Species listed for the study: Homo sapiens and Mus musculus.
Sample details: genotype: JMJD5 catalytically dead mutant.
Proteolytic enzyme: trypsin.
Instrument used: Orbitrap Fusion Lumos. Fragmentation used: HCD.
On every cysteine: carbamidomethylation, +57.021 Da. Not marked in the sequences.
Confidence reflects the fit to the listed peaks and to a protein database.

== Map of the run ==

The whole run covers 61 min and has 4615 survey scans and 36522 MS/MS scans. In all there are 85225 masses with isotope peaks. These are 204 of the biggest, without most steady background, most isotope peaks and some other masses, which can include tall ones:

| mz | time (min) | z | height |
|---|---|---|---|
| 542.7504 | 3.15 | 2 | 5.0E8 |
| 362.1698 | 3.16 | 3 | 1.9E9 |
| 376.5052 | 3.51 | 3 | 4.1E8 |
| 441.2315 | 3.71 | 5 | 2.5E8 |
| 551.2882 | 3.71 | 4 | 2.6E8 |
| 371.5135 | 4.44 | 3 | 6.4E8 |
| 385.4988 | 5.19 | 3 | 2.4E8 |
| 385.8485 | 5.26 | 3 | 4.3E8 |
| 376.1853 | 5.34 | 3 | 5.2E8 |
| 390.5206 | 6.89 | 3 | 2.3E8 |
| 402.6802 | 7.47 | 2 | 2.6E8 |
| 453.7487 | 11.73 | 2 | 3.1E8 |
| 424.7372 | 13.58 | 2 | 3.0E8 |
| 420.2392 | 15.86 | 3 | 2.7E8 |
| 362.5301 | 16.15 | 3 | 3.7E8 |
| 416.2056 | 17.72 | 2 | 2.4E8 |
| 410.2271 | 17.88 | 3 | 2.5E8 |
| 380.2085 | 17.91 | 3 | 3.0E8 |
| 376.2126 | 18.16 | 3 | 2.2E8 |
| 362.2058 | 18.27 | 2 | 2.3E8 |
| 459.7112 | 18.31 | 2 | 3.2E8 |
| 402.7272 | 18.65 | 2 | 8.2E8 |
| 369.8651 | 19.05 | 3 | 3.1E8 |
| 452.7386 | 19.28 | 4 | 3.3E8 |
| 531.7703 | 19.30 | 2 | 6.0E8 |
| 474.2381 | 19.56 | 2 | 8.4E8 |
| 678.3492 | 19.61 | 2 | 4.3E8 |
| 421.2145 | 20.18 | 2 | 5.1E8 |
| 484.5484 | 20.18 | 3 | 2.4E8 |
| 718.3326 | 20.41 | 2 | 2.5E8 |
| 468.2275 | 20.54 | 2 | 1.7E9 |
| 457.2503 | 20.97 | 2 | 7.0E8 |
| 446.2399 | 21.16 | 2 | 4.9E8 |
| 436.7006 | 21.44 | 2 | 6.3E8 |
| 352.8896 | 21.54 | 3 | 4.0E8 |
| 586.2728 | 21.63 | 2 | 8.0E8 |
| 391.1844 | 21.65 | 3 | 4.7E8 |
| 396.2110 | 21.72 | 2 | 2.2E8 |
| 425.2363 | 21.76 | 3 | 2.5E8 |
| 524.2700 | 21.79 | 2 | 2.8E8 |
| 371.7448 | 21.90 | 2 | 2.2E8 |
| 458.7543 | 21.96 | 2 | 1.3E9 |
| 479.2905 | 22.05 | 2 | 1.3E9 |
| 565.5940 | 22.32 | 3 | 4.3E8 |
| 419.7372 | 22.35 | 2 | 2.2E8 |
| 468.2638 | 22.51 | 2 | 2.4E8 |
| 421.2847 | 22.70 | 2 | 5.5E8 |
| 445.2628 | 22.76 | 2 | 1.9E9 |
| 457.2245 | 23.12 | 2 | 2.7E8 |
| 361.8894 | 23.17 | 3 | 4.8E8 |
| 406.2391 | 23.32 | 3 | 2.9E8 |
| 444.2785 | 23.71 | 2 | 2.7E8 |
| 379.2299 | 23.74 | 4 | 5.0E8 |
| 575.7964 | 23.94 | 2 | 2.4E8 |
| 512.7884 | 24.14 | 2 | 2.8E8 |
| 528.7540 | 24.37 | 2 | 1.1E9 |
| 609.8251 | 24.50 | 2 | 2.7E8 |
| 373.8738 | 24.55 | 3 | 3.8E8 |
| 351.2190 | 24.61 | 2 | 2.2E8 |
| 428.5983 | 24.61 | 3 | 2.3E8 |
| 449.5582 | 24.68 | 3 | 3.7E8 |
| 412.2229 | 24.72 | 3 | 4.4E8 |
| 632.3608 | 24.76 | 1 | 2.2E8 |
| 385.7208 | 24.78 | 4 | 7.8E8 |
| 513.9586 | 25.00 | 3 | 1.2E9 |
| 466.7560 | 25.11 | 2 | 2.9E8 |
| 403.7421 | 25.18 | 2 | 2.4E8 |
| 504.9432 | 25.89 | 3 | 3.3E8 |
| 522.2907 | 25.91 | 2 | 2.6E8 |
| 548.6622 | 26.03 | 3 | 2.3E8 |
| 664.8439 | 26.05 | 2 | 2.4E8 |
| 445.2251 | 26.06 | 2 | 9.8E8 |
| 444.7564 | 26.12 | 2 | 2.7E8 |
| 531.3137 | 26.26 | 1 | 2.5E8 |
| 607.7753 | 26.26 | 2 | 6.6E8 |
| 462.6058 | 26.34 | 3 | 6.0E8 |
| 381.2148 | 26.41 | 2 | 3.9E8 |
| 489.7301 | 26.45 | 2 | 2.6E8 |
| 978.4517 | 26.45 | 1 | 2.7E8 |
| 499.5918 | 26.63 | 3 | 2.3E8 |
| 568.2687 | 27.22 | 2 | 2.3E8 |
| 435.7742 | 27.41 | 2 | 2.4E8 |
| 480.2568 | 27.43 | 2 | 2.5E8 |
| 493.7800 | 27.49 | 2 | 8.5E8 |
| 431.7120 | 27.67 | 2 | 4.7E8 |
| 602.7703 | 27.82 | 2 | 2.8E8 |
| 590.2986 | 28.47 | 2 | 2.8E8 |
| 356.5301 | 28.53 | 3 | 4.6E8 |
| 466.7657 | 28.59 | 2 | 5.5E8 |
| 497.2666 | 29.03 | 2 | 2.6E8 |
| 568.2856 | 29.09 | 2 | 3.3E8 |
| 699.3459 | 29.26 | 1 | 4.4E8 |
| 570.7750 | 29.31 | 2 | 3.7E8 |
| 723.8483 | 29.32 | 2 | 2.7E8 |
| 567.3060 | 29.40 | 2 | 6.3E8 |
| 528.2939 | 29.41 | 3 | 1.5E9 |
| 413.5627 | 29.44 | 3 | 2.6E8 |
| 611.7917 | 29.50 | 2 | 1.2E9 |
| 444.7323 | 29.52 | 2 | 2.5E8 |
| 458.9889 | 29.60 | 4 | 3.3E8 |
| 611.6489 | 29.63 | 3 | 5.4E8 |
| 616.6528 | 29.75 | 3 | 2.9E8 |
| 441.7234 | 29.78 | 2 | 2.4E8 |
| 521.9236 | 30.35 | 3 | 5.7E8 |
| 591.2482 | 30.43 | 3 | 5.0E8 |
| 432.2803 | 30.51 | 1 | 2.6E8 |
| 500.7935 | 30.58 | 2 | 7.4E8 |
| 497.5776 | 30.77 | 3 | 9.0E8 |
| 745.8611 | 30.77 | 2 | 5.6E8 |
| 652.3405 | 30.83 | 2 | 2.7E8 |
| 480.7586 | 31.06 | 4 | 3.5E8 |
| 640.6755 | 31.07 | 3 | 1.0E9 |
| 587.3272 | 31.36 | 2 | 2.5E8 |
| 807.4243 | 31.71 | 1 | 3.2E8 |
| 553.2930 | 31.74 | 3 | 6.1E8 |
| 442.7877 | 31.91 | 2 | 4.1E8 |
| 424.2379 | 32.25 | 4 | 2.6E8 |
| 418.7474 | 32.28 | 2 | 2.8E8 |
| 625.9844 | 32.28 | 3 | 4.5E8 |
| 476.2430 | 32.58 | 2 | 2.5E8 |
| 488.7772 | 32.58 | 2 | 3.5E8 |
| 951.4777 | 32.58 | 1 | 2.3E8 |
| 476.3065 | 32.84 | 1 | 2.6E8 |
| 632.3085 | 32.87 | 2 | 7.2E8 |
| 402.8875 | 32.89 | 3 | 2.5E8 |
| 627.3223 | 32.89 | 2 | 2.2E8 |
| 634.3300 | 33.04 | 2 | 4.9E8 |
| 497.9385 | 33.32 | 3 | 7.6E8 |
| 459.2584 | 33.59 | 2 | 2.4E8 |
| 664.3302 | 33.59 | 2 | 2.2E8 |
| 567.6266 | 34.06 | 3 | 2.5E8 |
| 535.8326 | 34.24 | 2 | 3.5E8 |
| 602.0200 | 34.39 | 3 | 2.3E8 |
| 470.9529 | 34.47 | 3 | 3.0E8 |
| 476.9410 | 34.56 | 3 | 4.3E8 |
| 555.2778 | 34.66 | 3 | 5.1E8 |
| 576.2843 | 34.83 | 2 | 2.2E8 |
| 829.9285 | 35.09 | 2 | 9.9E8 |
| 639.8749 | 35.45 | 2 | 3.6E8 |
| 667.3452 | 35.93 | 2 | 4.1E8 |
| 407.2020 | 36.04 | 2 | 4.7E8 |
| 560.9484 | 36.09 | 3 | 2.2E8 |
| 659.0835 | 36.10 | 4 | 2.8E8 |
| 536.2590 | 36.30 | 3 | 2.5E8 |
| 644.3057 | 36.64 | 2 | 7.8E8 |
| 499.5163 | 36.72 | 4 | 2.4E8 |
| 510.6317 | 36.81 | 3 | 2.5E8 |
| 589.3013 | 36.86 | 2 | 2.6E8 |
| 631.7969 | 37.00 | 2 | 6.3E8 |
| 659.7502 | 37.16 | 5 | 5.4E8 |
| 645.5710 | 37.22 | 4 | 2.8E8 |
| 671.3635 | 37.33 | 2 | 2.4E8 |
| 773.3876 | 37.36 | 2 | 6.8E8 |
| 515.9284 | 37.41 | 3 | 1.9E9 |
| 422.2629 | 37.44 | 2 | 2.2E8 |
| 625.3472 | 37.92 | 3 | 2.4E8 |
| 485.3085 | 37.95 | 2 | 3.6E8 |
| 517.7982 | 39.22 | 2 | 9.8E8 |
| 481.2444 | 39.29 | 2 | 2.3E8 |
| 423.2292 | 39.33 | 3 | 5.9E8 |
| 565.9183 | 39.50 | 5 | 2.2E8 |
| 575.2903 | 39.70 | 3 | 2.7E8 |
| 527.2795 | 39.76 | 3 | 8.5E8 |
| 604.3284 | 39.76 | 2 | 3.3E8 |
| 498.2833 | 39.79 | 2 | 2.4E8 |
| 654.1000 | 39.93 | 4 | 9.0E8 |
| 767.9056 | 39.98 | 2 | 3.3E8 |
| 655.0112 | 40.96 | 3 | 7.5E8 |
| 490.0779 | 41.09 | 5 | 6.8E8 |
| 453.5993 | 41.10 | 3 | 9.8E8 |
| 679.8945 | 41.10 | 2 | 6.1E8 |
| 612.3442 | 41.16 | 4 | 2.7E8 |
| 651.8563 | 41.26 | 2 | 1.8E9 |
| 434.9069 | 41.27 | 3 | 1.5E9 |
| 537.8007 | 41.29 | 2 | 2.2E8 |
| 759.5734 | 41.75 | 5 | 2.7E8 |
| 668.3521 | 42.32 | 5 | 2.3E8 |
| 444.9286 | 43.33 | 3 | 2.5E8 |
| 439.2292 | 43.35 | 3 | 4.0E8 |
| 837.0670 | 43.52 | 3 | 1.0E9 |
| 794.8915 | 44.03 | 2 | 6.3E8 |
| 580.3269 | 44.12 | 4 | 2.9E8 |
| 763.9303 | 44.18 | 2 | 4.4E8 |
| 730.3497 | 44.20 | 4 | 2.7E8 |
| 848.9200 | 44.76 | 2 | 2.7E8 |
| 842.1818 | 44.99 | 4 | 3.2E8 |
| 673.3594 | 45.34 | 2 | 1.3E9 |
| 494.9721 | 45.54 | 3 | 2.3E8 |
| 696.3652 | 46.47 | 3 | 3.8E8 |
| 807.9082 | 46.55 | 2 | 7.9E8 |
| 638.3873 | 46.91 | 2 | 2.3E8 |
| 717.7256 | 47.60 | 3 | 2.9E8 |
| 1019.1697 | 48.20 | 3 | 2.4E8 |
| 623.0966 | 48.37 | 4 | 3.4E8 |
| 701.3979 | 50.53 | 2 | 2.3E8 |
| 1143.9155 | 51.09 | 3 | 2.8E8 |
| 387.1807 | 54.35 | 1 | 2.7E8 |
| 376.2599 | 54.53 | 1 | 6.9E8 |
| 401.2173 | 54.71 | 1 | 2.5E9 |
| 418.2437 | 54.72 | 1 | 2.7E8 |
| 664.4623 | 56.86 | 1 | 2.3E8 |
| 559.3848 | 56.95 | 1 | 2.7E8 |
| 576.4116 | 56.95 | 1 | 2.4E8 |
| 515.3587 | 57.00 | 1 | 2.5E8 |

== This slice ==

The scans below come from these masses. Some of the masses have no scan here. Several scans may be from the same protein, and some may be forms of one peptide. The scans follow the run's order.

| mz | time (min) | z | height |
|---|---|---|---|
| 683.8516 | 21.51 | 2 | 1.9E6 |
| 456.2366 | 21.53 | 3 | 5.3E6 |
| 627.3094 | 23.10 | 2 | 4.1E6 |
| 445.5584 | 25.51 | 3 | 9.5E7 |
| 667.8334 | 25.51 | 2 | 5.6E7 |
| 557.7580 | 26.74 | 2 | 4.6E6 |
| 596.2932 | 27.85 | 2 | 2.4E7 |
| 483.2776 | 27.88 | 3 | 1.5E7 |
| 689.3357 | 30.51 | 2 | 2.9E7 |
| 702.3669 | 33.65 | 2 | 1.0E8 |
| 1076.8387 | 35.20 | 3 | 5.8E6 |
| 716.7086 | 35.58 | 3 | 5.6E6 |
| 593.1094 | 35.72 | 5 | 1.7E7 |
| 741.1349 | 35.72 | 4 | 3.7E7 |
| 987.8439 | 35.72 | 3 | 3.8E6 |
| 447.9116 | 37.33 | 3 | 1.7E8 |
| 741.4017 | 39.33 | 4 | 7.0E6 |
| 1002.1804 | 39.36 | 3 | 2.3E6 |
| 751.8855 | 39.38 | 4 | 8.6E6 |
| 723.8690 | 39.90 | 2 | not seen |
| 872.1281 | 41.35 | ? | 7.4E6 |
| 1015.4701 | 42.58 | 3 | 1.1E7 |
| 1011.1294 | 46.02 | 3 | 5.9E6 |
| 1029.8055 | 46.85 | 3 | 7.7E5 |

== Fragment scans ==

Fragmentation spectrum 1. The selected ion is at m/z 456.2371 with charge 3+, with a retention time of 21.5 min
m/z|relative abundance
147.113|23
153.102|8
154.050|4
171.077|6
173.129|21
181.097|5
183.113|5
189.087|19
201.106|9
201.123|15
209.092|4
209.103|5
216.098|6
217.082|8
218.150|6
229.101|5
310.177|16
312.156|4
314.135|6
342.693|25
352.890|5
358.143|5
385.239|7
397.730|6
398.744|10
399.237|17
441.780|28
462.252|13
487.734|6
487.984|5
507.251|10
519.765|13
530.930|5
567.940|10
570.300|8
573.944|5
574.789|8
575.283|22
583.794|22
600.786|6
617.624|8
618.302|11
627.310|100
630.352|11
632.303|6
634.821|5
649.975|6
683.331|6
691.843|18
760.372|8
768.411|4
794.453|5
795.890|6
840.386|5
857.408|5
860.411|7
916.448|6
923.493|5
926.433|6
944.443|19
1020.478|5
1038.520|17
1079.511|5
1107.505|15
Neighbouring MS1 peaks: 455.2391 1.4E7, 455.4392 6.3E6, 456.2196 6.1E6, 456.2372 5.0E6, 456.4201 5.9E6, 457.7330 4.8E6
Shortlist:
1. LSQDEGRGTLYK (confident, 99%)
From: Pleckstrin homology domain-containing family A member 5 (PLEKHA5, Q9HAU0)
Labelled peaks:
147.113,y1
310.177,y2
794.453,y7
397.730,y7++
923.493,y8
462.252,y8++
1038.520,y9
519.765,y9++
583.794,y10++
627.310,y11++
201.123,b2
944.443,b9
574.789,y10-H2O++
575.283,y10-NH3++
618.302,y11-H2O++
183.113,b2-H2O
312.156,b3-NH3
926.433,b9-H2O
173.129,a2
916.448,a9
216.098,int(SQ)

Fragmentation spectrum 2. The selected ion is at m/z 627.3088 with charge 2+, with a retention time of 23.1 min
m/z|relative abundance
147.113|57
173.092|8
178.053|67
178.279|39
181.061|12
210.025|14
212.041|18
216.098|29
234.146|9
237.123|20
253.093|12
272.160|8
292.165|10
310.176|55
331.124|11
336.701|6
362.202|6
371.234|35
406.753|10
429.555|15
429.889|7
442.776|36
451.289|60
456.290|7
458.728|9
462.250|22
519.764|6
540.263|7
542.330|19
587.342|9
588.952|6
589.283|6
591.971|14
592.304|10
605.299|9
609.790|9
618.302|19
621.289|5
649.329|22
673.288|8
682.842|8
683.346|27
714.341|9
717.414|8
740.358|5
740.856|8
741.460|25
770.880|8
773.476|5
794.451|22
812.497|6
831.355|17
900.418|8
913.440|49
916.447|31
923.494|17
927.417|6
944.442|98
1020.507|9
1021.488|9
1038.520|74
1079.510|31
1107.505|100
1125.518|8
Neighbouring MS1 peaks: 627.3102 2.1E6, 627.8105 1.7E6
Against scan 1, this peptide measures about 113.09 Da lighter. Recurring here: that scan's y1, y2, y7, y8, y8++, y9 and y9++. Shifted by that mass: that scan's b9 to 831.355 (b8 here).
Shortlist:
1. SQDEGRGTLYK (confident, 99%)
From: Pleckstrin homology domain-containing family A member 5 (PLEKHA5, Q9HAU0)
Labelled peaks:
147.113,y1
310.176,y2
794.451,y7
923.494,y8
462.250,y8++
1038.520,y9
519.764,y9++
216.098,b2
331.124,b3
673.288,b6
831.355,b8
944.442,b9
1107.505,b10
292.165,y2-H2O
1020.507,y9-H2O
1021.488,y9-NH3
927.417,b9-NH3
916.447,a9
1079.510,a10
618.302,precursor-H2O++
272.160,int(GTL)

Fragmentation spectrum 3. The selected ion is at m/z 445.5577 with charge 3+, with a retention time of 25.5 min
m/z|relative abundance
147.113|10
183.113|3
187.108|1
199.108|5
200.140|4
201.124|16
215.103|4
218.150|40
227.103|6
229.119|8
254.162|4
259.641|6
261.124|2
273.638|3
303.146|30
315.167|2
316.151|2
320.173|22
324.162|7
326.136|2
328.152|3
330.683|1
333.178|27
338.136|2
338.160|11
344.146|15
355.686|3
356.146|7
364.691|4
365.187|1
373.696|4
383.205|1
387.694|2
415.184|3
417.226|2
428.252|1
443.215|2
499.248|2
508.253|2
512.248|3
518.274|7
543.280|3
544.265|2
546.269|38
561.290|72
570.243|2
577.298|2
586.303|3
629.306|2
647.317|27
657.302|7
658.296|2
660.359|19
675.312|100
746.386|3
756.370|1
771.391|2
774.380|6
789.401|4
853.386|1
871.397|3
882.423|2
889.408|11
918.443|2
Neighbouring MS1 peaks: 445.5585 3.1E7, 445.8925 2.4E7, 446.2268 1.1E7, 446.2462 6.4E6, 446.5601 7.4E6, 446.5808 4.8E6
Shortlist:
1. YRPEEVDIDAK (confident, 99%)
From: Pleckstrin homology domain-containing family A member 5 (PLEKHA5, Q9HAU0)
Labelled peaks:
147.113,y1
218.150,y2
333.178,y3
561.290,y5
660.359,y6
330.683,y6++
789.401,y7
918.443,y8
508.253,y9++
586.303,y10++
320.173,b2
417.226,b3
546.269,b4
273.638,b4++
675.312,b5
338.160,b5++
774.380,b6
387.694,b6++
889.408,b7
200.140,y2-H2O
201.124,y2-NH3
315.167,y3-H2O
316.151,y3-NH3
428.252,y4-H2O
543.280,y5-H2O
544.265,y5-NH3
771.391,y7-H2O
499.248,y9-H2O++
577.298,y10-H2O++
303.146,b2-NH3
657.302,b5-H2O
756.370,b6-H2O
871.397,b7-H2O
518.274,a4
647.317,a5
746.386,a6
187.108,int(VD-CO)
199.108,int(PE-CO)
215.103,int(VD)
227.103,int(PE)
229.119,int(EV)
254.162,int(RP)
326.136,int(EVD-H2O)
338.136,int(PEE-H2O)
344.146,int(EVD)
356.146,int(PEE)
383.205,int(RPE)
415.184,int(DIDA)
443.215,int(VDID)
512.248,int(RPEE)
570.243,int(PEEVD)

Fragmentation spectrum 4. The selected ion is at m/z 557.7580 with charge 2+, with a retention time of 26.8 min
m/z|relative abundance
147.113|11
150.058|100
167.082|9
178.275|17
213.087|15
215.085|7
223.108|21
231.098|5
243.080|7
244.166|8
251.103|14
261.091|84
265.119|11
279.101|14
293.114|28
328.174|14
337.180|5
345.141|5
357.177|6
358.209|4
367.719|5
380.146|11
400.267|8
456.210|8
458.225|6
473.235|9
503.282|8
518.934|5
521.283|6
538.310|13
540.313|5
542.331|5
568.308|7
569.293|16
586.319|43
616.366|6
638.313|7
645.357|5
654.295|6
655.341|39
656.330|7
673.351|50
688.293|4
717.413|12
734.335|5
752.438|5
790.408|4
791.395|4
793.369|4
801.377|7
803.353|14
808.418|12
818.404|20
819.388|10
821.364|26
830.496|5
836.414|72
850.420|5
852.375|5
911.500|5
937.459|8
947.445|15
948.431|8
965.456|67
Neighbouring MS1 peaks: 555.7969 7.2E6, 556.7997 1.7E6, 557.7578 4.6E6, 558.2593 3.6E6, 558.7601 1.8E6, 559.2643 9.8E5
Shortlist:
1. KTENISYEM (confident, 99%)
From: Pleckstrin homology domain-containing family A member 5 (PLEKHA5, Q9HAU0)
Labelled peaks:
150.058,y1
279.101,y2
473.235,b4
586.319,b5
673.351,b6
337.180,b6++
836.414,b7
965.456,b8
261.091,y2-H2O
456.210,b4-NH3
568.308,b5-H2O
569.293,b5-NH3
655.341,b6-H2O
656.330,b6-NH3
328.174,b6-H2O++
818.404,b7-H2O
819.388,b7-NH3
947.445,b8-H2O
948.431,b8-NH3
645.357,a6
808.418,a7
937.459,a8
213.087,int(TE-H2O)
223.108,int(SY-CO)
231.098,int(TE)
251.103,int(SY)
265.119,int(YE-CO)
293.114,int(YE)
345.141,int(TEN)
357.177,int(ENI)
380.146,int(SYE)
458.225,int(TENI)

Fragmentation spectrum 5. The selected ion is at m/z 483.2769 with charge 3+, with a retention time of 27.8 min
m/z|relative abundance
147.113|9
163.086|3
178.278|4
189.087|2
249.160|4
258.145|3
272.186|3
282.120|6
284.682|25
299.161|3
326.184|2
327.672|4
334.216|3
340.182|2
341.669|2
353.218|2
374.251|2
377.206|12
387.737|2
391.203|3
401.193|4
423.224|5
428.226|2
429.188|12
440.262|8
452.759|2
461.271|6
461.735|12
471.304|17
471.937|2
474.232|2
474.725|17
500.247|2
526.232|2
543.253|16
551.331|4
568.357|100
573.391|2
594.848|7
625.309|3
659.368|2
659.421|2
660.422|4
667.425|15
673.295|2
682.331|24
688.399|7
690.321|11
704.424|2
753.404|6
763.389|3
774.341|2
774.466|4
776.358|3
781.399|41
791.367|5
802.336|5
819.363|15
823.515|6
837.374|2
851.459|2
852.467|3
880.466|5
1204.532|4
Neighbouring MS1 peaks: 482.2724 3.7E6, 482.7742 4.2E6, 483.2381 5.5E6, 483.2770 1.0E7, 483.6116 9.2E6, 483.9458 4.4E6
Shortlist:
1. GSHFPVGVVPPRAK (confident, 99%)
From: Pleckstrin homology domain-containing family A member 5 (PLEKHA5, Q9HAU0)
Labelled peaks:
147.113,y1
374.251,y3
471.304,y4
568.357,y5
284.682,y5++
667.425,y6
334.216,y6++
823.515,y8
282.120,b3
429.188,b4
625.309,b6
682.331,b7
341.669,b7++
781.399,b8
391.203,b8++
880.466,b9
551.331,y5-NH3
763.389,b8-H2O
401.193,a4
753.404,a8
852.467,a9
353.218,int(PVGV)

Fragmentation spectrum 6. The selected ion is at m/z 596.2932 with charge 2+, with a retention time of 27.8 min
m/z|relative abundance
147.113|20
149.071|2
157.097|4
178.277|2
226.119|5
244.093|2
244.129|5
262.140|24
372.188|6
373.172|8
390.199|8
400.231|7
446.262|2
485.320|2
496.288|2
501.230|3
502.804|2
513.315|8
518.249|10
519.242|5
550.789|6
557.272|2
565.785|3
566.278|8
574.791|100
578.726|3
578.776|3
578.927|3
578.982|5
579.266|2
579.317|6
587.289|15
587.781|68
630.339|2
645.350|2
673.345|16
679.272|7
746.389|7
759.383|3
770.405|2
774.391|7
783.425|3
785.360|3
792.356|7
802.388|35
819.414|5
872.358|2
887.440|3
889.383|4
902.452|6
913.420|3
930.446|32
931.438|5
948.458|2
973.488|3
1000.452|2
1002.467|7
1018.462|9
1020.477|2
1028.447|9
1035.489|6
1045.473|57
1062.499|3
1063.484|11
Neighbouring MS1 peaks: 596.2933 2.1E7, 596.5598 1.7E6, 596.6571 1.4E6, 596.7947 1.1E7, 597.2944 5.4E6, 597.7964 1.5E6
Shortlist:
1. (carb)-LSRLCEQDK (fairly confident, 90%)
From: Pleckstrin homology domain-containing family A member 5 (PLEKHA5, Q9HAU0)
Labelled peaks:
147.113,y1
262.140,y2
390.199,y3
519.242,y4
679.272,y5
792.356,y6
948.458,y7
1035.489,y8
518.249,y8++
157.097,b1
244.129,b2
400.231,b3
513.315,b4
673.345,b5
802.388,b6
930.446,b7
1045.473,b8
372.188,y3-H2O
373.172,y3-NH3
501.230,y4-H2O
931.438,y7-NH3
1018.462,y8-NH3
226.119,b2-H2O
496.288,b4-NH3
785.360,b6-NH3
913.420,b7-NH3
1028.447,b8-NH3
485.320,a4
645.350,a5
774.391,a6
902.452,a7
587.289,precursor-H2O++
587.781,precursor-NH3++
244.093,int(QD)

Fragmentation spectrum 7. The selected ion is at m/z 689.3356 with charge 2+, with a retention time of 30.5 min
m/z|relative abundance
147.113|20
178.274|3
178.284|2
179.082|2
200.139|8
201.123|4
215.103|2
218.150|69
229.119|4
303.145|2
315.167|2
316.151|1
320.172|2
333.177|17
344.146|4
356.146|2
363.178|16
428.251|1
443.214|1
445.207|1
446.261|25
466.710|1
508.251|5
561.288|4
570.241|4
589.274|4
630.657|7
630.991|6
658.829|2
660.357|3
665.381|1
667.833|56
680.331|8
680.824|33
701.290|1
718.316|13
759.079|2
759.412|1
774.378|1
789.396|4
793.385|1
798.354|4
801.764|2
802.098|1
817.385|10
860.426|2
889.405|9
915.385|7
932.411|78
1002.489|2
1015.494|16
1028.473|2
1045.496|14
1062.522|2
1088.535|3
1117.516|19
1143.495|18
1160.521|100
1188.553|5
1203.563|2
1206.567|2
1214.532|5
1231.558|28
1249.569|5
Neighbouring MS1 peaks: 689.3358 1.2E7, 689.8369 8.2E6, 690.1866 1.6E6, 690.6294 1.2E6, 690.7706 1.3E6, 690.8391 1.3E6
Relative to scan 3, this peptide measures about 43.01 Da heavier. Recurring here: that scan's y1, y2, y3, y5, y6, y7 and y9++. Shifted by that mass: scan 3's b2 to 363.178, b4 to 589.274, b5 to 718.316, b6 to 817.385, b7 to 932.411.
Shortlist:
1. (carb)-YRPEEVDIDAK (fairly confident, 85%)
2. none of these (doubtful, 15%)
From: Pleckstrin homology domain-containing family A member 5 (PLEKHA5, Q9HAU0)
Labelled peaks:
147.113,y1
218.150,y2
333.177,y3
446.261,y4
561.288,y5
660.357,y6
789.396,y7
1015.494,y9
508.251,y9++
363.178,b2
589.274,b4
718.316,b5
817.385,b6
932.411,b7
466.710,b7++
1045.496,b8
1160.521,b9
1231.558,b10
200.139,y2-H2O
201.123,y2-NH3
315.167,y3-H2O
316.151,y3-NH3
428.251,y4-H2O
701.290,b5-NH3
915.385,b7-NH3
1028.473,b8-NH3
1143.495,b9-NH3
1214.532,b10-NH3
179.082,a1
1203.563,a10
680.331,precursor-H2O++
680.824,precursor-NH3++
215.103,int(VD)
229.119,int(EV)
344.146,int(EVD)
356.146,int(PEE)
443.214,int(VDID)
570.241,int(PEEVD)

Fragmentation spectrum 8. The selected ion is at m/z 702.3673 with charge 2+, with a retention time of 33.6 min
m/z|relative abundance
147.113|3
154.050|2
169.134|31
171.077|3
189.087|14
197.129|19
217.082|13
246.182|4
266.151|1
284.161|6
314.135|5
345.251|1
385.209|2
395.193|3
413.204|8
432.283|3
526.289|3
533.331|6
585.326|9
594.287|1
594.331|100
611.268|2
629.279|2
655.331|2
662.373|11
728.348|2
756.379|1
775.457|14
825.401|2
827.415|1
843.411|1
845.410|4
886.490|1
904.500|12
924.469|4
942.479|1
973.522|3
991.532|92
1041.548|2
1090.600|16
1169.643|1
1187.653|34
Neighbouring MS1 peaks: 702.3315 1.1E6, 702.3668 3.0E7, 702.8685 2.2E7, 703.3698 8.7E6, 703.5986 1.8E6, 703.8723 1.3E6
Shortlist:
1. SEPVSEIETSVVK (confident, 99%)
From: Pleckstrin homology domain-containing family A member 5 (PLEKHA5, Q9HAU0)
Labelled peaks:
147.113,y1
246.182,y2
345.251,y3
432.283,y4
533.331,y5
662.373,y6
775.457,y7
904.500,y8
991.532,y9
1090.600,y10
1187.653,y11
594.331,y11++
217.082,b2
314.135,b3
413.204,b4
629.279,b6
886.490,y8-H2O
973.522,y9-H2O
1169.643,y11-H2O
585.326,y11-H2O++
395.193,b4-H2O
611.268,b6-H2O
189.087,a2
385.209,a4
169.134,int(PV-CO)
197.129,int(PV)
266.151,int(PVS-H2O)
284.161,int(PVS)
526.289,int(PVSEI)
655.331,int(PVSEIE)

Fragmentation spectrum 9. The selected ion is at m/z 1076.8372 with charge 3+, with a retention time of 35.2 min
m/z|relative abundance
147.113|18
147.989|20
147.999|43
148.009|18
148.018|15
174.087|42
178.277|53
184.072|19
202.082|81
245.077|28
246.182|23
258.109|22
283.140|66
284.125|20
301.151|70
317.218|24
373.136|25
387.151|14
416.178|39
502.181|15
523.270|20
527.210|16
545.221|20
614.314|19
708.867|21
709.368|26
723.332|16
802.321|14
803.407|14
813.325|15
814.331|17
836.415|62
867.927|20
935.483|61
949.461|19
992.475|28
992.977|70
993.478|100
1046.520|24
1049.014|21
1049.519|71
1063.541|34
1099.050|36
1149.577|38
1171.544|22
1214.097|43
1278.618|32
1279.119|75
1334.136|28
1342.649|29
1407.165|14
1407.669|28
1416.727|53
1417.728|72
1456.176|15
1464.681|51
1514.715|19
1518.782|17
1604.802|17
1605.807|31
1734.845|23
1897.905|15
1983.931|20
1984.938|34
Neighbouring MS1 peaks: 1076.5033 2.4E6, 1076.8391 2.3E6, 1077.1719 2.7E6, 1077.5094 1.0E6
Shortlist:
1. NSVDEQEETVISYESTPEVSRGN(deam)QTMAVK (leaning, 70%)
2. NSVDEQEETVISYESTPEVSRGNQ(deam)TMAVK (doubtful, 15%)
3. none of these (doubtful, 15%)
The doubt is over which residue is modified.
From: Pleckstrin homology domain-containing family A member 5 (PLEKHA5, Q9HAU0)
Labelled peaks (top candidate):
147.113,y1
246.182,y2
317.218,y3
1417.728,y13
709.368,y13++
1518.782,y14
1605.807,y15
803.407,y15++
1734.845,y16
867.927,y16++
1897.905,y17
949.461,y17++
1984.938,y18
992.977,y18++
1049.519,y19++
1099.050,y20++
1149.577,y21++
1214.097,y22++
1278.618,y23++
1342.649,y24++
1407.165,y25++
1464.681,y26++
202.082,b2
301.151,b3
416.178,b4
545.221,b5
802.321,b7
1334.136,y24-NH3++
1456.176,y26-NH3++
184.072,b2-H2O
283.140,b3-H2O
284.125,b3-NH3
527.210,b5-H2O
174.087,a2
245.077,int(DE)
258.109,int(EQ)
373.136,int(DEQ)
387.151,int(EQE)
502.181,int(DEQE)
993.478,y18++ isotope
1279.119,y23++ isotope
1407.669,y25++ isotope

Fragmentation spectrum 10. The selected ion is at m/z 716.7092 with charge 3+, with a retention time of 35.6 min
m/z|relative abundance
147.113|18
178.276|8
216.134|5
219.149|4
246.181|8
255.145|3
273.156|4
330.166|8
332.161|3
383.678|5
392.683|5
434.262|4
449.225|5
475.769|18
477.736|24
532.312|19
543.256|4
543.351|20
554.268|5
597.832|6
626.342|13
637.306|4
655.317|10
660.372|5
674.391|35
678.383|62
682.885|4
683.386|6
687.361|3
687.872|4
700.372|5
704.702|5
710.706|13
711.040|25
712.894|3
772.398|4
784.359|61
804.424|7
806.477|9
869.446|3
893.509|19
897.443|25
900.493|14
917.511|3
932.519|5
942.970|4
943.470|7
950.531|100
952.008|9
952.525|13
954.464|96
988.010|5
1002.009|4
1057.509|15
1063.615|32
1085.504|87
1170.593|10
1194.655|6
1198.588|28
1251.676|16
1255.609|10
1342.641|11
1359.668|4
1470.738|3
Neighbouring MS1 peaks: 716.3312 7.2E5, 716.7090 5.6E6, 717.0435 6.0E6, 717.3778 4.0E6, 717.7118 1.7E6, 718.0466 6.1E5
Shortlist:
1. (pyro)-QQRGTTEIGMIGSKPFSTVK (confident, 99%)
From: Pleckstrin homology domain-containing family A member 5 (PLEKHA5, Q9HAU0)
Labelled peaks:
147.113,y1
246.181,y2
434.262,y4
678.383,y6
806.477,y7
893.509,y8
950.531,y9
475.769,y9++
1063.615,y10
532.312,y10++
1194.655,y11
597.832,y11++
1251.676,y12
626.342,y12++
682.885,y13++
554.268,b5
655.317,b6
784.359,b7
392.683,b7++
897.443,b8
449.225,b8++
954.464,b9
477.736,b9++
1085.504,b10
543.256,b10++
1198.588,b11
1255.609,b12
1342.641,b13
1470.738,b14
660.372,y6-H2O
932.519,y9-H2O
637.306,b6-H2O
383.678,b7-H2O++
942.970,b18-H2O++
869.446,a8
1057.509,a10
1170.593,a11
710.706,precursor-H2O+++
711.040,precursor-NH3+++
216.134,int(SK)
255.145,int(GSK-H2O)
273.156,int(GSK)
332.161,int(PFS)
683.386,y13++ isotope
943.470,b18-H2O++ isotope

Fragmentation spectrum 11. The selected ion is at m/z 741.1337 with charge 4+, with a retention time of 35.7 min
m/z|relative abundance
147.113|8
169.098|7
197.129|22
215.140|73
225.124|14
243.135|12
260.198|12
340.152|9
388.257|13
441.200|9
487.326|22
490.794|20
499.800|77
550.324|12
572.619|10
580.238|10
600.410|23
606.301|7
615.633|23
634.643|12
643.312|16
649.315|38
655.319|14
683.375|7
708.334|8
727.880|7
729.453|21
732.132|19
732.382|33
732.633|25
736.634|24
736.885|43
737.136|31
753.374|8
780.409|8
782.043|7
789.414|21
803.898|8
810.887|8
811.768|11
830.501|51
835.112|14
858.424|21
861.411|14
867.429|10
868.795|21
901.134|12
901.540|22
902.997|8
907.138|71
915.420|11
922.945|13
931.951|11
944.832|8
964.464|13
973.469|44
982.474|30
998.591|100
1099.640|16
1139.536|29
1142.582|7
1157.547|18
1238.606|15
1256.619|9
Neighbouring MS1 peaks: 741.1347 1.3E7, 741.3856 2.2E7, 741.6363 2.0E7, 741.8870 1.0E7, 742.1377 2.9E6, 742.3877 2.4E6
Shortlist:
1. ELDTAIRENDVKPDHETPATEIVQLK (confident, 99%)
From: Pleckstrin homology domain-containing family A member 5 (PLEKHA5, Q9HAU0)
Labelled peaks:
147.113,y1
260.198,y2
388.257,y3
487.326,y4
600.410,y5
729.453,y6
830.501,y7
901.540,y8
998.591,y9
499.800,y9++
1099.640,y10
550.324,y10++
683.375,y12++
789.414,y14++
902.997,y16++
835.112,y22+++
868.795,y23+++
907.138,y24+++
944.832,y25+++
243.135,b2
1157.547,b10
1256.619,b11
867.429,b15++
931.951,b16++
982.474,b17++
655.319,b17+++
490.794,y9-H2O++
780.409,y14-H2O++
225.124,b2-H2O
340.152,b3-H2O
441.200,b4-H2O
1139.536,b10-H2O
1238.606,b11-H2O
732.382,b13-H2O++
858.424,b15-H2O++
922.945,b16-H2O++
973.469,b17-H2O++
215.140,a2
736.634,precursor-H2O++++
736.885,precursor-NH3++++
169.098,int(PA)
580.238,int(PDHET)
737.136,precursor-NH3++++ isotope

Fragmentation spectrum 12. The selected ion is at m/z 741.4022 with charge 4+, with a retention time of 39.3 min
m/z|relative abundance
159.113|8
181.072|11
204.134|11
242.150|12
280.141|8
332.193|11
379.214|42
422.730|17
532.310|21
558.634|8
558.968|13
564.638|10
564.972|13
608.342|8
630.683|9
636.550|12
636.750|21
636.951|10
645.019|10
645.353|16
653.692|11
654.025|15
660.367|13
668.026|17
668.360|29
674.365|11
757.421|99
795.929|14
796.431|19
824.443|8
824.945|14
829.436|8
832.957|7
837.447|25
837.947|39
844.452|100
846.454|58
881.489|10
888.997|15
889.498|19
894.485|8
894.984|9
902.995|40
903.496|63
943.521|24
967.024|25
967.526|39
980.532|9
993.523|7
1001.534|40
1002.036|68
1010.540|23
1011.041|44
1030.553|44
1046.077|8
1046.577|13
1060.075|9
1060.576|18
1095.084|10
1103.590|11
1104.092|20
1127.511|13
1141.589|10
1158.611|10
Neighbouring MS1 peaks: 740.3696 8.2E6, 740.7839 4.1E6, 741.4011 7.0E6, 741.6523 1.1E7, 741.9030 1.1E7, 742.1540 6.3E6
Shortlist:
1. (carb)-HVYVPDRRSVPAGLTLQSVSPQSLQGK (fairly confident, 85%)
2. none of these (doubtful, 15%)
From: Pleckstrin homology domain-containing family A member 5 (PLEKHA5, Q9HAU0)
Labelled peaks:
204.134,y2
332.193,y3
532.310,y5
660.367,y6
757.421,y7
379.214,y7++
844.452,y8
422.730,y8++
943.521,y9
1030.553,y10
1158.611,y11
181.072,b1
280.141,b2
795.929,b14++
846.454,b15++
564.638,b15+++
902.995,b16++
967.024,b17++
645.019,b17+++
1010.540,b18++
1060.075,b19++
1103.590,b20++
1141.589,y11-NH3
837.447,b15-H2O++
837.947,b15-NH3++
894.485,b16-NH3++
1001.534,b18-H2O++
1002.036,b18-NH3++
1095.084,b20-NH3++
242.150,int(LQ)
564.972,b15+++ isotope
645.353,b17+++ isotope
796.431,b14++ isotope
894.984,b16-NH3++ isotope
903.496,b16++ isotope
967.526,b17++ isotope
1011.041,b18++ isotope
1060.576,b19++ isotope
1104.092,b20++ isotope

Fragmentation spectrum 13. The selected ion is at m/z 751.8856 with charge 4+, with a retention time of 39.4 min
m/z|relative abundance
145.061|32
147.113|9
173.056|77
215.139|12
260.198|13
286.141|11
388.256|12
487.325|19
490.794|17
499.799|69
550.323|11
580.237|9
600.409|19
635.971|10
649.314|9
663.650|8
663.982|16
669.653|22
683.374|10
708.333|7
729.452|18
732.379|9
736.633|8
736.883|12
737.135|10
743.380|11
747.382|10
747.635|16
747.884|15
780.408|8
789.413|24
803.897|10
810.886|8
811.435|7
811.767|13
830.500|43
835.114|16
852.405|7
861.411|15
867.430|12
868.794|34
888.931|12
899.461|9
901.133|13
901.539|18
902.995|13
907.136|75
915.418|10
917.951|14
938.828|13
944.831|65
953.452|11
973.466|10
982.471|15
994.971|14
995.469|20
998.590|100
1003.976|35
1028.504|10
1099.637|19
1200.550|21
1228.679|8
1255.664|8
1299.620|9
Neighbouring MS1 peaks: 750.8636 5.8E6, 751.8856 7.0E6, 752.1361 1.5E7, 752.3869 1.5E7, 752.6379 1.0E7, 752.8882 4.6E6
Against scan 11, the neutral mass is about 43.01 Da heavier. The peaks in common include that scan's y10++, y12++, y14++, y16++, y22+++, y23+++, y24+++ and y25+++. Moved by the same mass, divided by the ion's charge: scan 11's b2 to 286.141, b10 to 1200.550, b11 to 1299.620, b15++ to 888.931, b16++ to 953.452.
Shortlist:
1. (carb)-ELDTAIRENDVKPDHETPATEIVQLK (fairly confident, 90%)
From: Pleckstrin homology domain-containing family A member 5 (PLEKHA5, Q9HAU0)
Labelled peaks:
147.113,y1
260.198,y2
388.256,y3
487.325,y4
600.409,y5
729.452,y6
830.500,y7
901.539,y8
998.590,y9
499.799,y9++
1099.637,y10
550.323,y10++
1228.679,y11
683.374,y12++
789.413,y14++
902.995,y16++
811.435,y21+++
835.114,y22+++
868.794,y23+++
907.136,y24+++
944.831,y25+++
173.056,b1
286.141,b2
1200.550,b10
1299.620,b11
888.931,b15++
953.452,b16++
635.971,b16+++
1003.976,b17++
669.653,b17+++
490.794,y9-H2O++
732.379,y13-NH3++
780.408,y14-H2O++
994.971,b17-H2O++
995.469,b17-NH3++
145.061,a1
747.382,precursor-H2O++++
747.635,precursor-NH3++++
580.237,int(PDHET)
747.884,precursor-NH3++++ isotope
811.767,y21+++ isotope

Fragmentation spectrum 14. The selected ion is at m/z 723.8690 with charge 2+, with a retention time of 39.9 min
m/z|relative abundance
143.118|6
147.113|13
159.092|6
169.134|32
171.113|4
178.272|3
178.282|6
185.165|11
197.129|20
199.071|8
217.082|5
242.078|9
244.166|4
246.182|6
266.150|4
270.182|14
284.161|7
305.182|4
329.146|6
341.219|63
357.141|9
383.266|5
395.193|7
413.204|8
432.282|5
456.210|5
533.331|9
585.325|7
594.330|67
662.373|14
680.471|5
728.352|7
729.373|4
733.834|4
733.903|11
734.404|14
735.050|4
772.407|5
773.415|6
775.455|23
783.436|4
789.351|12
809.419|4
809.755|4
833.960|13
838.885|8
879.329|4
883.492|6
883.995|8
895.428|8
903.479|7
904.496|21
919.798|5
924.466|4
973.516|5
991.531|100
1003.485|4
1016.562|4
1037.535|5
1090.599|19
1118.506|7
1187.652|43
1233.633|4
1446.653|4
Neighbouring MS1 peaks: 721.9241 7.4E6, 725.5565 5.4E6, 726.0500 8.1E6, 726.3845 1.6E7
Relative to scan 8, this peptide measures about 43.00 Da heavier. Recurring here: that scan's y5, y6, y7, y8, y9, y10, y11 and y11++. Shifted by that mass: scan 8's b3 to 357.141, b4 to 456.210.
Shortlist:
1. (carb)-SEPVSEIETSVVK (fairly confident, 85%)
2. none of these (doubtful, 15%)
From: Pleckstrin homology domain-containing family A member 5 (PLEKHA5, Q9HAU0)
Labelled peaks:
147.113,y1
246.182,y2
432.282,y4
533.331,y5
662.373,y6
775.455,y7
904.496,y8
991.531,y9
1090.599,y10
1187.652,y11
594.330,y11++
357.141,b3
456.210,b4
973.516,y9-H2O
585.325,y11-H2O++
242.078,b2-H2O
329.146,a3
169.134,int(PV-CO)
197.129,int(PV)
199.071,int(SE-H2O)
217.082,int(SE)
266.150,int(PVS-H2O)
284.161,int(PVS)
413.204,int(EPVS)

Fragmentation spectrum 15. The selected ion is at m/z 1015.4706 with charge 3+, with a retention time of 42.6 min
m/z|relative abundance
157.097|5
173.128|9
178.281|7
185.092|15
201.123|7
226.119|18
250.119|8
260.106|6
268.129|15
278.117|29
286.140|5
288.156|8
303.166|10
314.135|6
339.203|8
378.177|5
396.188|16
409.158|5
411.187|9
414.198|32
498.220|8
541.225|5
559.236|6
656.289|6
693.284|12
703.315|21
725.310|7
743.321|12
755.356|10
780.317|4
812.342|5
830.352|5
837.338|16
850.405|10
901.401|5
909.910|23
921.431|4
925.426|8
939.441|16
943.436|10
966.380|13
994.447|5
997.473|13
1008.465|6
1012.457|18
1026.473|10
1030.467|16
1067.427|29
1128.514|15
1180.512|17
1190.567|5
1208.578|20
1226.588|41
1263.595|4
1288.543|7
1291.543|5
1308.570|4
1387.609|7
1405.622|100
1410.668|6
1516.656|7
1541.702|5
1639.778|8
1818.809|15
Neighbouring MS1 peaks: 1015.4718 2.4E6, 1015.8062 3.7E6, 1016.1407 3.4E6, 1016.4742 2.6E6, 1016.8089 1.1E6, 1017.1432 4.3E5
Shortlist:
1. SLSPSPESSASPVPSTQPQLTEGSHFMCV (confident, 99%)
From: Pleckstrin homology domain-containing family A member 5 (PLEKHA5, Q9HAU0)
Labelled peaks:
278.117,y2
409.158,y3
693.284,y5
780.317,y6
837.338,y7
966.380,y8
1067.427,y9
1180.512,y10
1308.570,y11
1405.622,y12
703.315,y12++
1818.809,y16
909.910,y16++
201.123,b2
288.156,b3
943.436,b10
1030.467,b11
1226.588,b13
1410.668,b15
1639.778,b17
260.106,y2-H2O
1291.543,y11-NH3
1387.609,y12-H2O
1516.656,y13-NH3
901.401,y16-NH3++
925.426,b10-H2O
1012.457,b11-H2O
1208.578,b13-H2O
173.128,a2
157.097,int(SP-CO)
185.092,int(SP)
226.119,int(QP)
268.129,int(PST-H2O)
286.140,int(PST)
314.135,int(SPE)
339.203,int(PQL)
411.187,int(PSPE)
414.198,int(PSTQ)
498.220,int(PSPES)
559.236,int(PESSAS)

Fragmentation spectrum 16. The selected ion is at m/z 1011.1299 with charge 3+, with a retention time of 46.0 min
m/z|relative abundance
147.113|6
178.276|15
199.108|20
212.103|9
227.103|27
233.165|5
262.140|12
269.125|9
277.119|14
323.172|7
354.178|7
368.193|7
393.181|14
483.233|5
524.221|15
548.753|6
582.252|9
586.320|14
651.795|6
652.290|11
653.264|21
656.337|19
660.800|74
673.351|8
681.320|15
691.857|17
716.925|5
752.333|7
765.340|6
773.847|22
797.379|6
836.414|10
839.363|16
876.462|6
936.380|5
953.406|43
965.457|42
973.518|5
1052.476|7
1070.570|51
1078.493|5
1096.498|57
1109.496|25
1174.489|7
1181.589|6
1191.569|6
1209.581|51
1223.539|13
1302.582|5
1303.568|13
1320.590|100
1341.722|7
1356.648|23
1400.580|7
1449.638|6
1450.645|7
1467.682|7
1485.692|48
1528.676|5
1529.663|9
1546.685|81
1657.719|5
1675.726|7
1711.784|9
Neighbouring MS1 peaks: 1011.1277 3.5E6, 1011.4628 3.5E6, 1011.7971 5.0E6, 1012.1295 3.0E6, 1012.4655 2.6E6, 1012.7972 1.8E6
Compared with scan 4, the neutral mass is about 1916.87 Da heavier. Recurring here: that scan's b5, b6, b7 and b8.
Shortlist:
1. KTENISYEMLFEPEPNGVNSVEMMDK (confident, 99%)
From: Pleckstrin homology domain-containing family A member 5 (PLEKHA5, Q9HAU0)
Labelled peaks:
147.113,y1
262.140,y2
393.181,y3
524.221,y4
653.264,y5
752.333,y6
839.363,y7
953.406,y8
1052.476,y9
1109.496,y10
1223.539,y11
1320.590,y12
660.800,y12++
1449.638,y13
1546.685,y14
773.847,y14++
1675.726,y15
586.320,b5
673.351,b6
836.414,b7
965.457,b8
483.233,b8++
1096.498,b9
548.753,b9++
1209.581,b10
1356.648,b11
1485.692,b12
1711.784,b14
936.380,y8-NH3
1302.582,y12-H2O
1303.568,y12-NH3
651.795,y12-H2O++
652.290,y12-NH3++
1528.676,y14-H2O
1529.663,y14-NH3
765.340,y14-NH3++
1657.719,y15-H2O
1078.493,b9-H2O
1191.569,b10-H2O
1467.682,b12-H2O
1181.589,a10
199.108,int(EP-CO)
212.103,int(PN)
227.103,int(EP)
269.125,int(PNG)
277.119,int(FE)
368.193,int(PNGV)
1450.645,y13 isotope

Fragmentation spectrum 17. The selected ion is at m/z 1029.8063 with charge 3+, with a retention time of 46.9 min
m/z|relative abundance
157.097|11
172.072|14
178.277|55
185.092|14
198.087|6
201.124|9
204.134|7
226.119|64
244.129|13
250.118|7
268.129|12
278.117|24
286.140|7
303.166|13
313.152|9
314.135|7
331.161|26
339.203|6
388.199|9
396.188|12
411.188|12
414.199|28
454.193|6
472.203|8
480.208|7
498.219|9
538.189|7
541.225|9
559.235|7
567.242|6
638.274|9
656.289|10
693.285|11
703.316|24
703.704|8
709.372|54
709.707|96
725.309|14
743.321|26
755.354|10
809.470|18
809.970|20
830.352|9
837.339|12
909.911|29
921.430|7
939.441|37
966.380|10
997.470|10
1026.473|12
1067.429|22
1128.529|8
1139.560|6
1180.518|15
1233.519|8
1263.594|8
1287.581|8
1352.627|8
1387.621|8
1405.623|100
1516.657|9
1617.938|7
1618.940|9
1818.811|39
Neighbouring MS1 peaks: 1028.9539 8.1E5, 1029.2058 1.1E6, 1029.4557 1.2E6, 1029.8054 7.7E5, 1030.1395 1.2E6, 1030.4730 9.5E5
Shortlist:
1. (carb)-SLSPSPESSASPVPSTQPQLTEGSHFMCV (tentative, 40%)
2. none of these (tentative, 60%)
From: Pleckstrin homology domain-containing family A member 5 (PLEKHA5, Q9HAU0), if the peptide is right
Labelled peaks:
278.117,y2
693.285,y5
837.339,y7
966.380,y8
1067.429,y9
1180.518,y10
1405.623,y12
703.316,y12++
1818.811,y16
909.911,y16++
244.129,b2
331.161,b3
1387.621,y12-H2O
1516.657,y13-NH3
226.119,b2-H2O
313.152,b3-H2O
303.166,a3
268.129,int(PST-H2O)
286.140,int(PST)
314.135,int(SPE)
339.203,int(PQL)
411.188,int(PSPE)
414.199,int(PSTQ)
472.203,int(PESSA)
498.219,int(PSPES)
559.235,int(PESSAS)

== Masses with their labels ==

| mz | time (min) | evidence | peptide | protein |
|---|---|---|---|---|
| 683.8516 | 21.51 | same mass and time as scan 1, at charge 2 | LSQDEGRGTLYK | PLEKHA5 |
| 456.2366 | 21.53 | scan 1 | LSQDEGRGTLYK | PLEKHA5 |
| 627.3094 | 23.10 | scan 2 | SQDEGRGTLYK | PLEKHA5 |
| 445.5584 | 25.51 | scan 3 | YRPEEVDIDAK | PLEKHA5 |
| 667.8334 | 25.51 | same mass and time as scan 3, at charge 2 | YRPEEVDIDAK | PLEKHA5 |
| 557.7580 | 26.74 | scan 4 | KTENISYEM | PLEKHA5 |
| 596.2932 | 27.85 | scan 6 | (carb)-LSRLCEQDK | PLEKHA5 |
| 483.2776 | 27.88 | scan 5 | GSHFPVGVVPPRAK | PLEKHA5 |
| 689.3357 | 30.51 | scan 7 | (carb)-YRPEEVDIDAK | PLEKHA5 |
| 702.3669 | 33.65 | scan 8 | SEPVSEIETSVVK | PLEKHA5 |
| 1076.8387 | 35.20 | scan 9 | NSVDEQEETVISYESTPEVSRGN(deam)QTMAVK (site uncertain) | PLEKHA5 |
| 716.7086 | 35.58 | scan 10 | (pyro)-QQRGTTEIGMIGSKPFSTVK | PLEKHA5 |
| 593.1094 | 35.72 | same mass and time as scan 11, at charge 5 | ELDTAIRENDVKPDHETPATEIVQLK | PLEKHA5 |
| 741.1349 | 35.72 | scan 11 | ELDTAIRENDVKPDHETPATEIVQLK | PLEKHA5 |
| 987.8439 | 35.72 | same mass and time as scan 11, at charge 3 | ELDTAIRENDVKPDHETPATEIVQLK | PLEKHA5 |
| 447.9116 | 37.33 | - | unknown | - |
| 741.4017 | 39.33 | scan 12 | (carb)-HVYVPDRRSVPAGLTLQSVSPQSLQGK | PLEKHA5 |
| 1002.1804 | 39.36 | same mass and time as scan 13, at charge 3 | (carb)-ELDTAIRENDVKPDHETPATEIVQLK | PLEKHA5 |
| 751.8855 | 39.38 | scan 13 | (carb)-ELDTAIRENDVKPDHETPATEIVQLK | PLEKHA5 |
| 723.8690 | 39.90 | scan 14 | (carb)-SEPVSEIETSVVK | PLEKHA5 |
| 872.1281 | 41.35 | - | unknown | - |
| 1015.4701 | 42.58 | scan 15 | SLSPSPESSASPVPSTQPQLTEGSHFMCV | PLEKHA5 |
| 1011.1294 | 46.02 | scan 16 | KTENISYEMLFEPEPNGVNSVEMMDK | PLEKHA5 |
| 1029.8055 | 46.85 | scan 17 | (carb)-SLSPSPESSASPVPSTQPQLTEGSHFMCV (only a guess) | PLEKHA5, if the peptide is right |

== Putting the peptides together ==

- Scans 1, 2, 3, 4, 5, 6, 7, 8, 9, 10, 11, 12, 13, 14, 15 and 16: 13 peptides of Pleckstrin homology domain-containing family A member 5 (PLEKHA5, Q9HAU0). These scans cover residues 588-614, 616-647, 777-796, 828-854, 958-983, 998-1023 and 1059-1116 of its 1116 residues. Scan 17 may belong here too.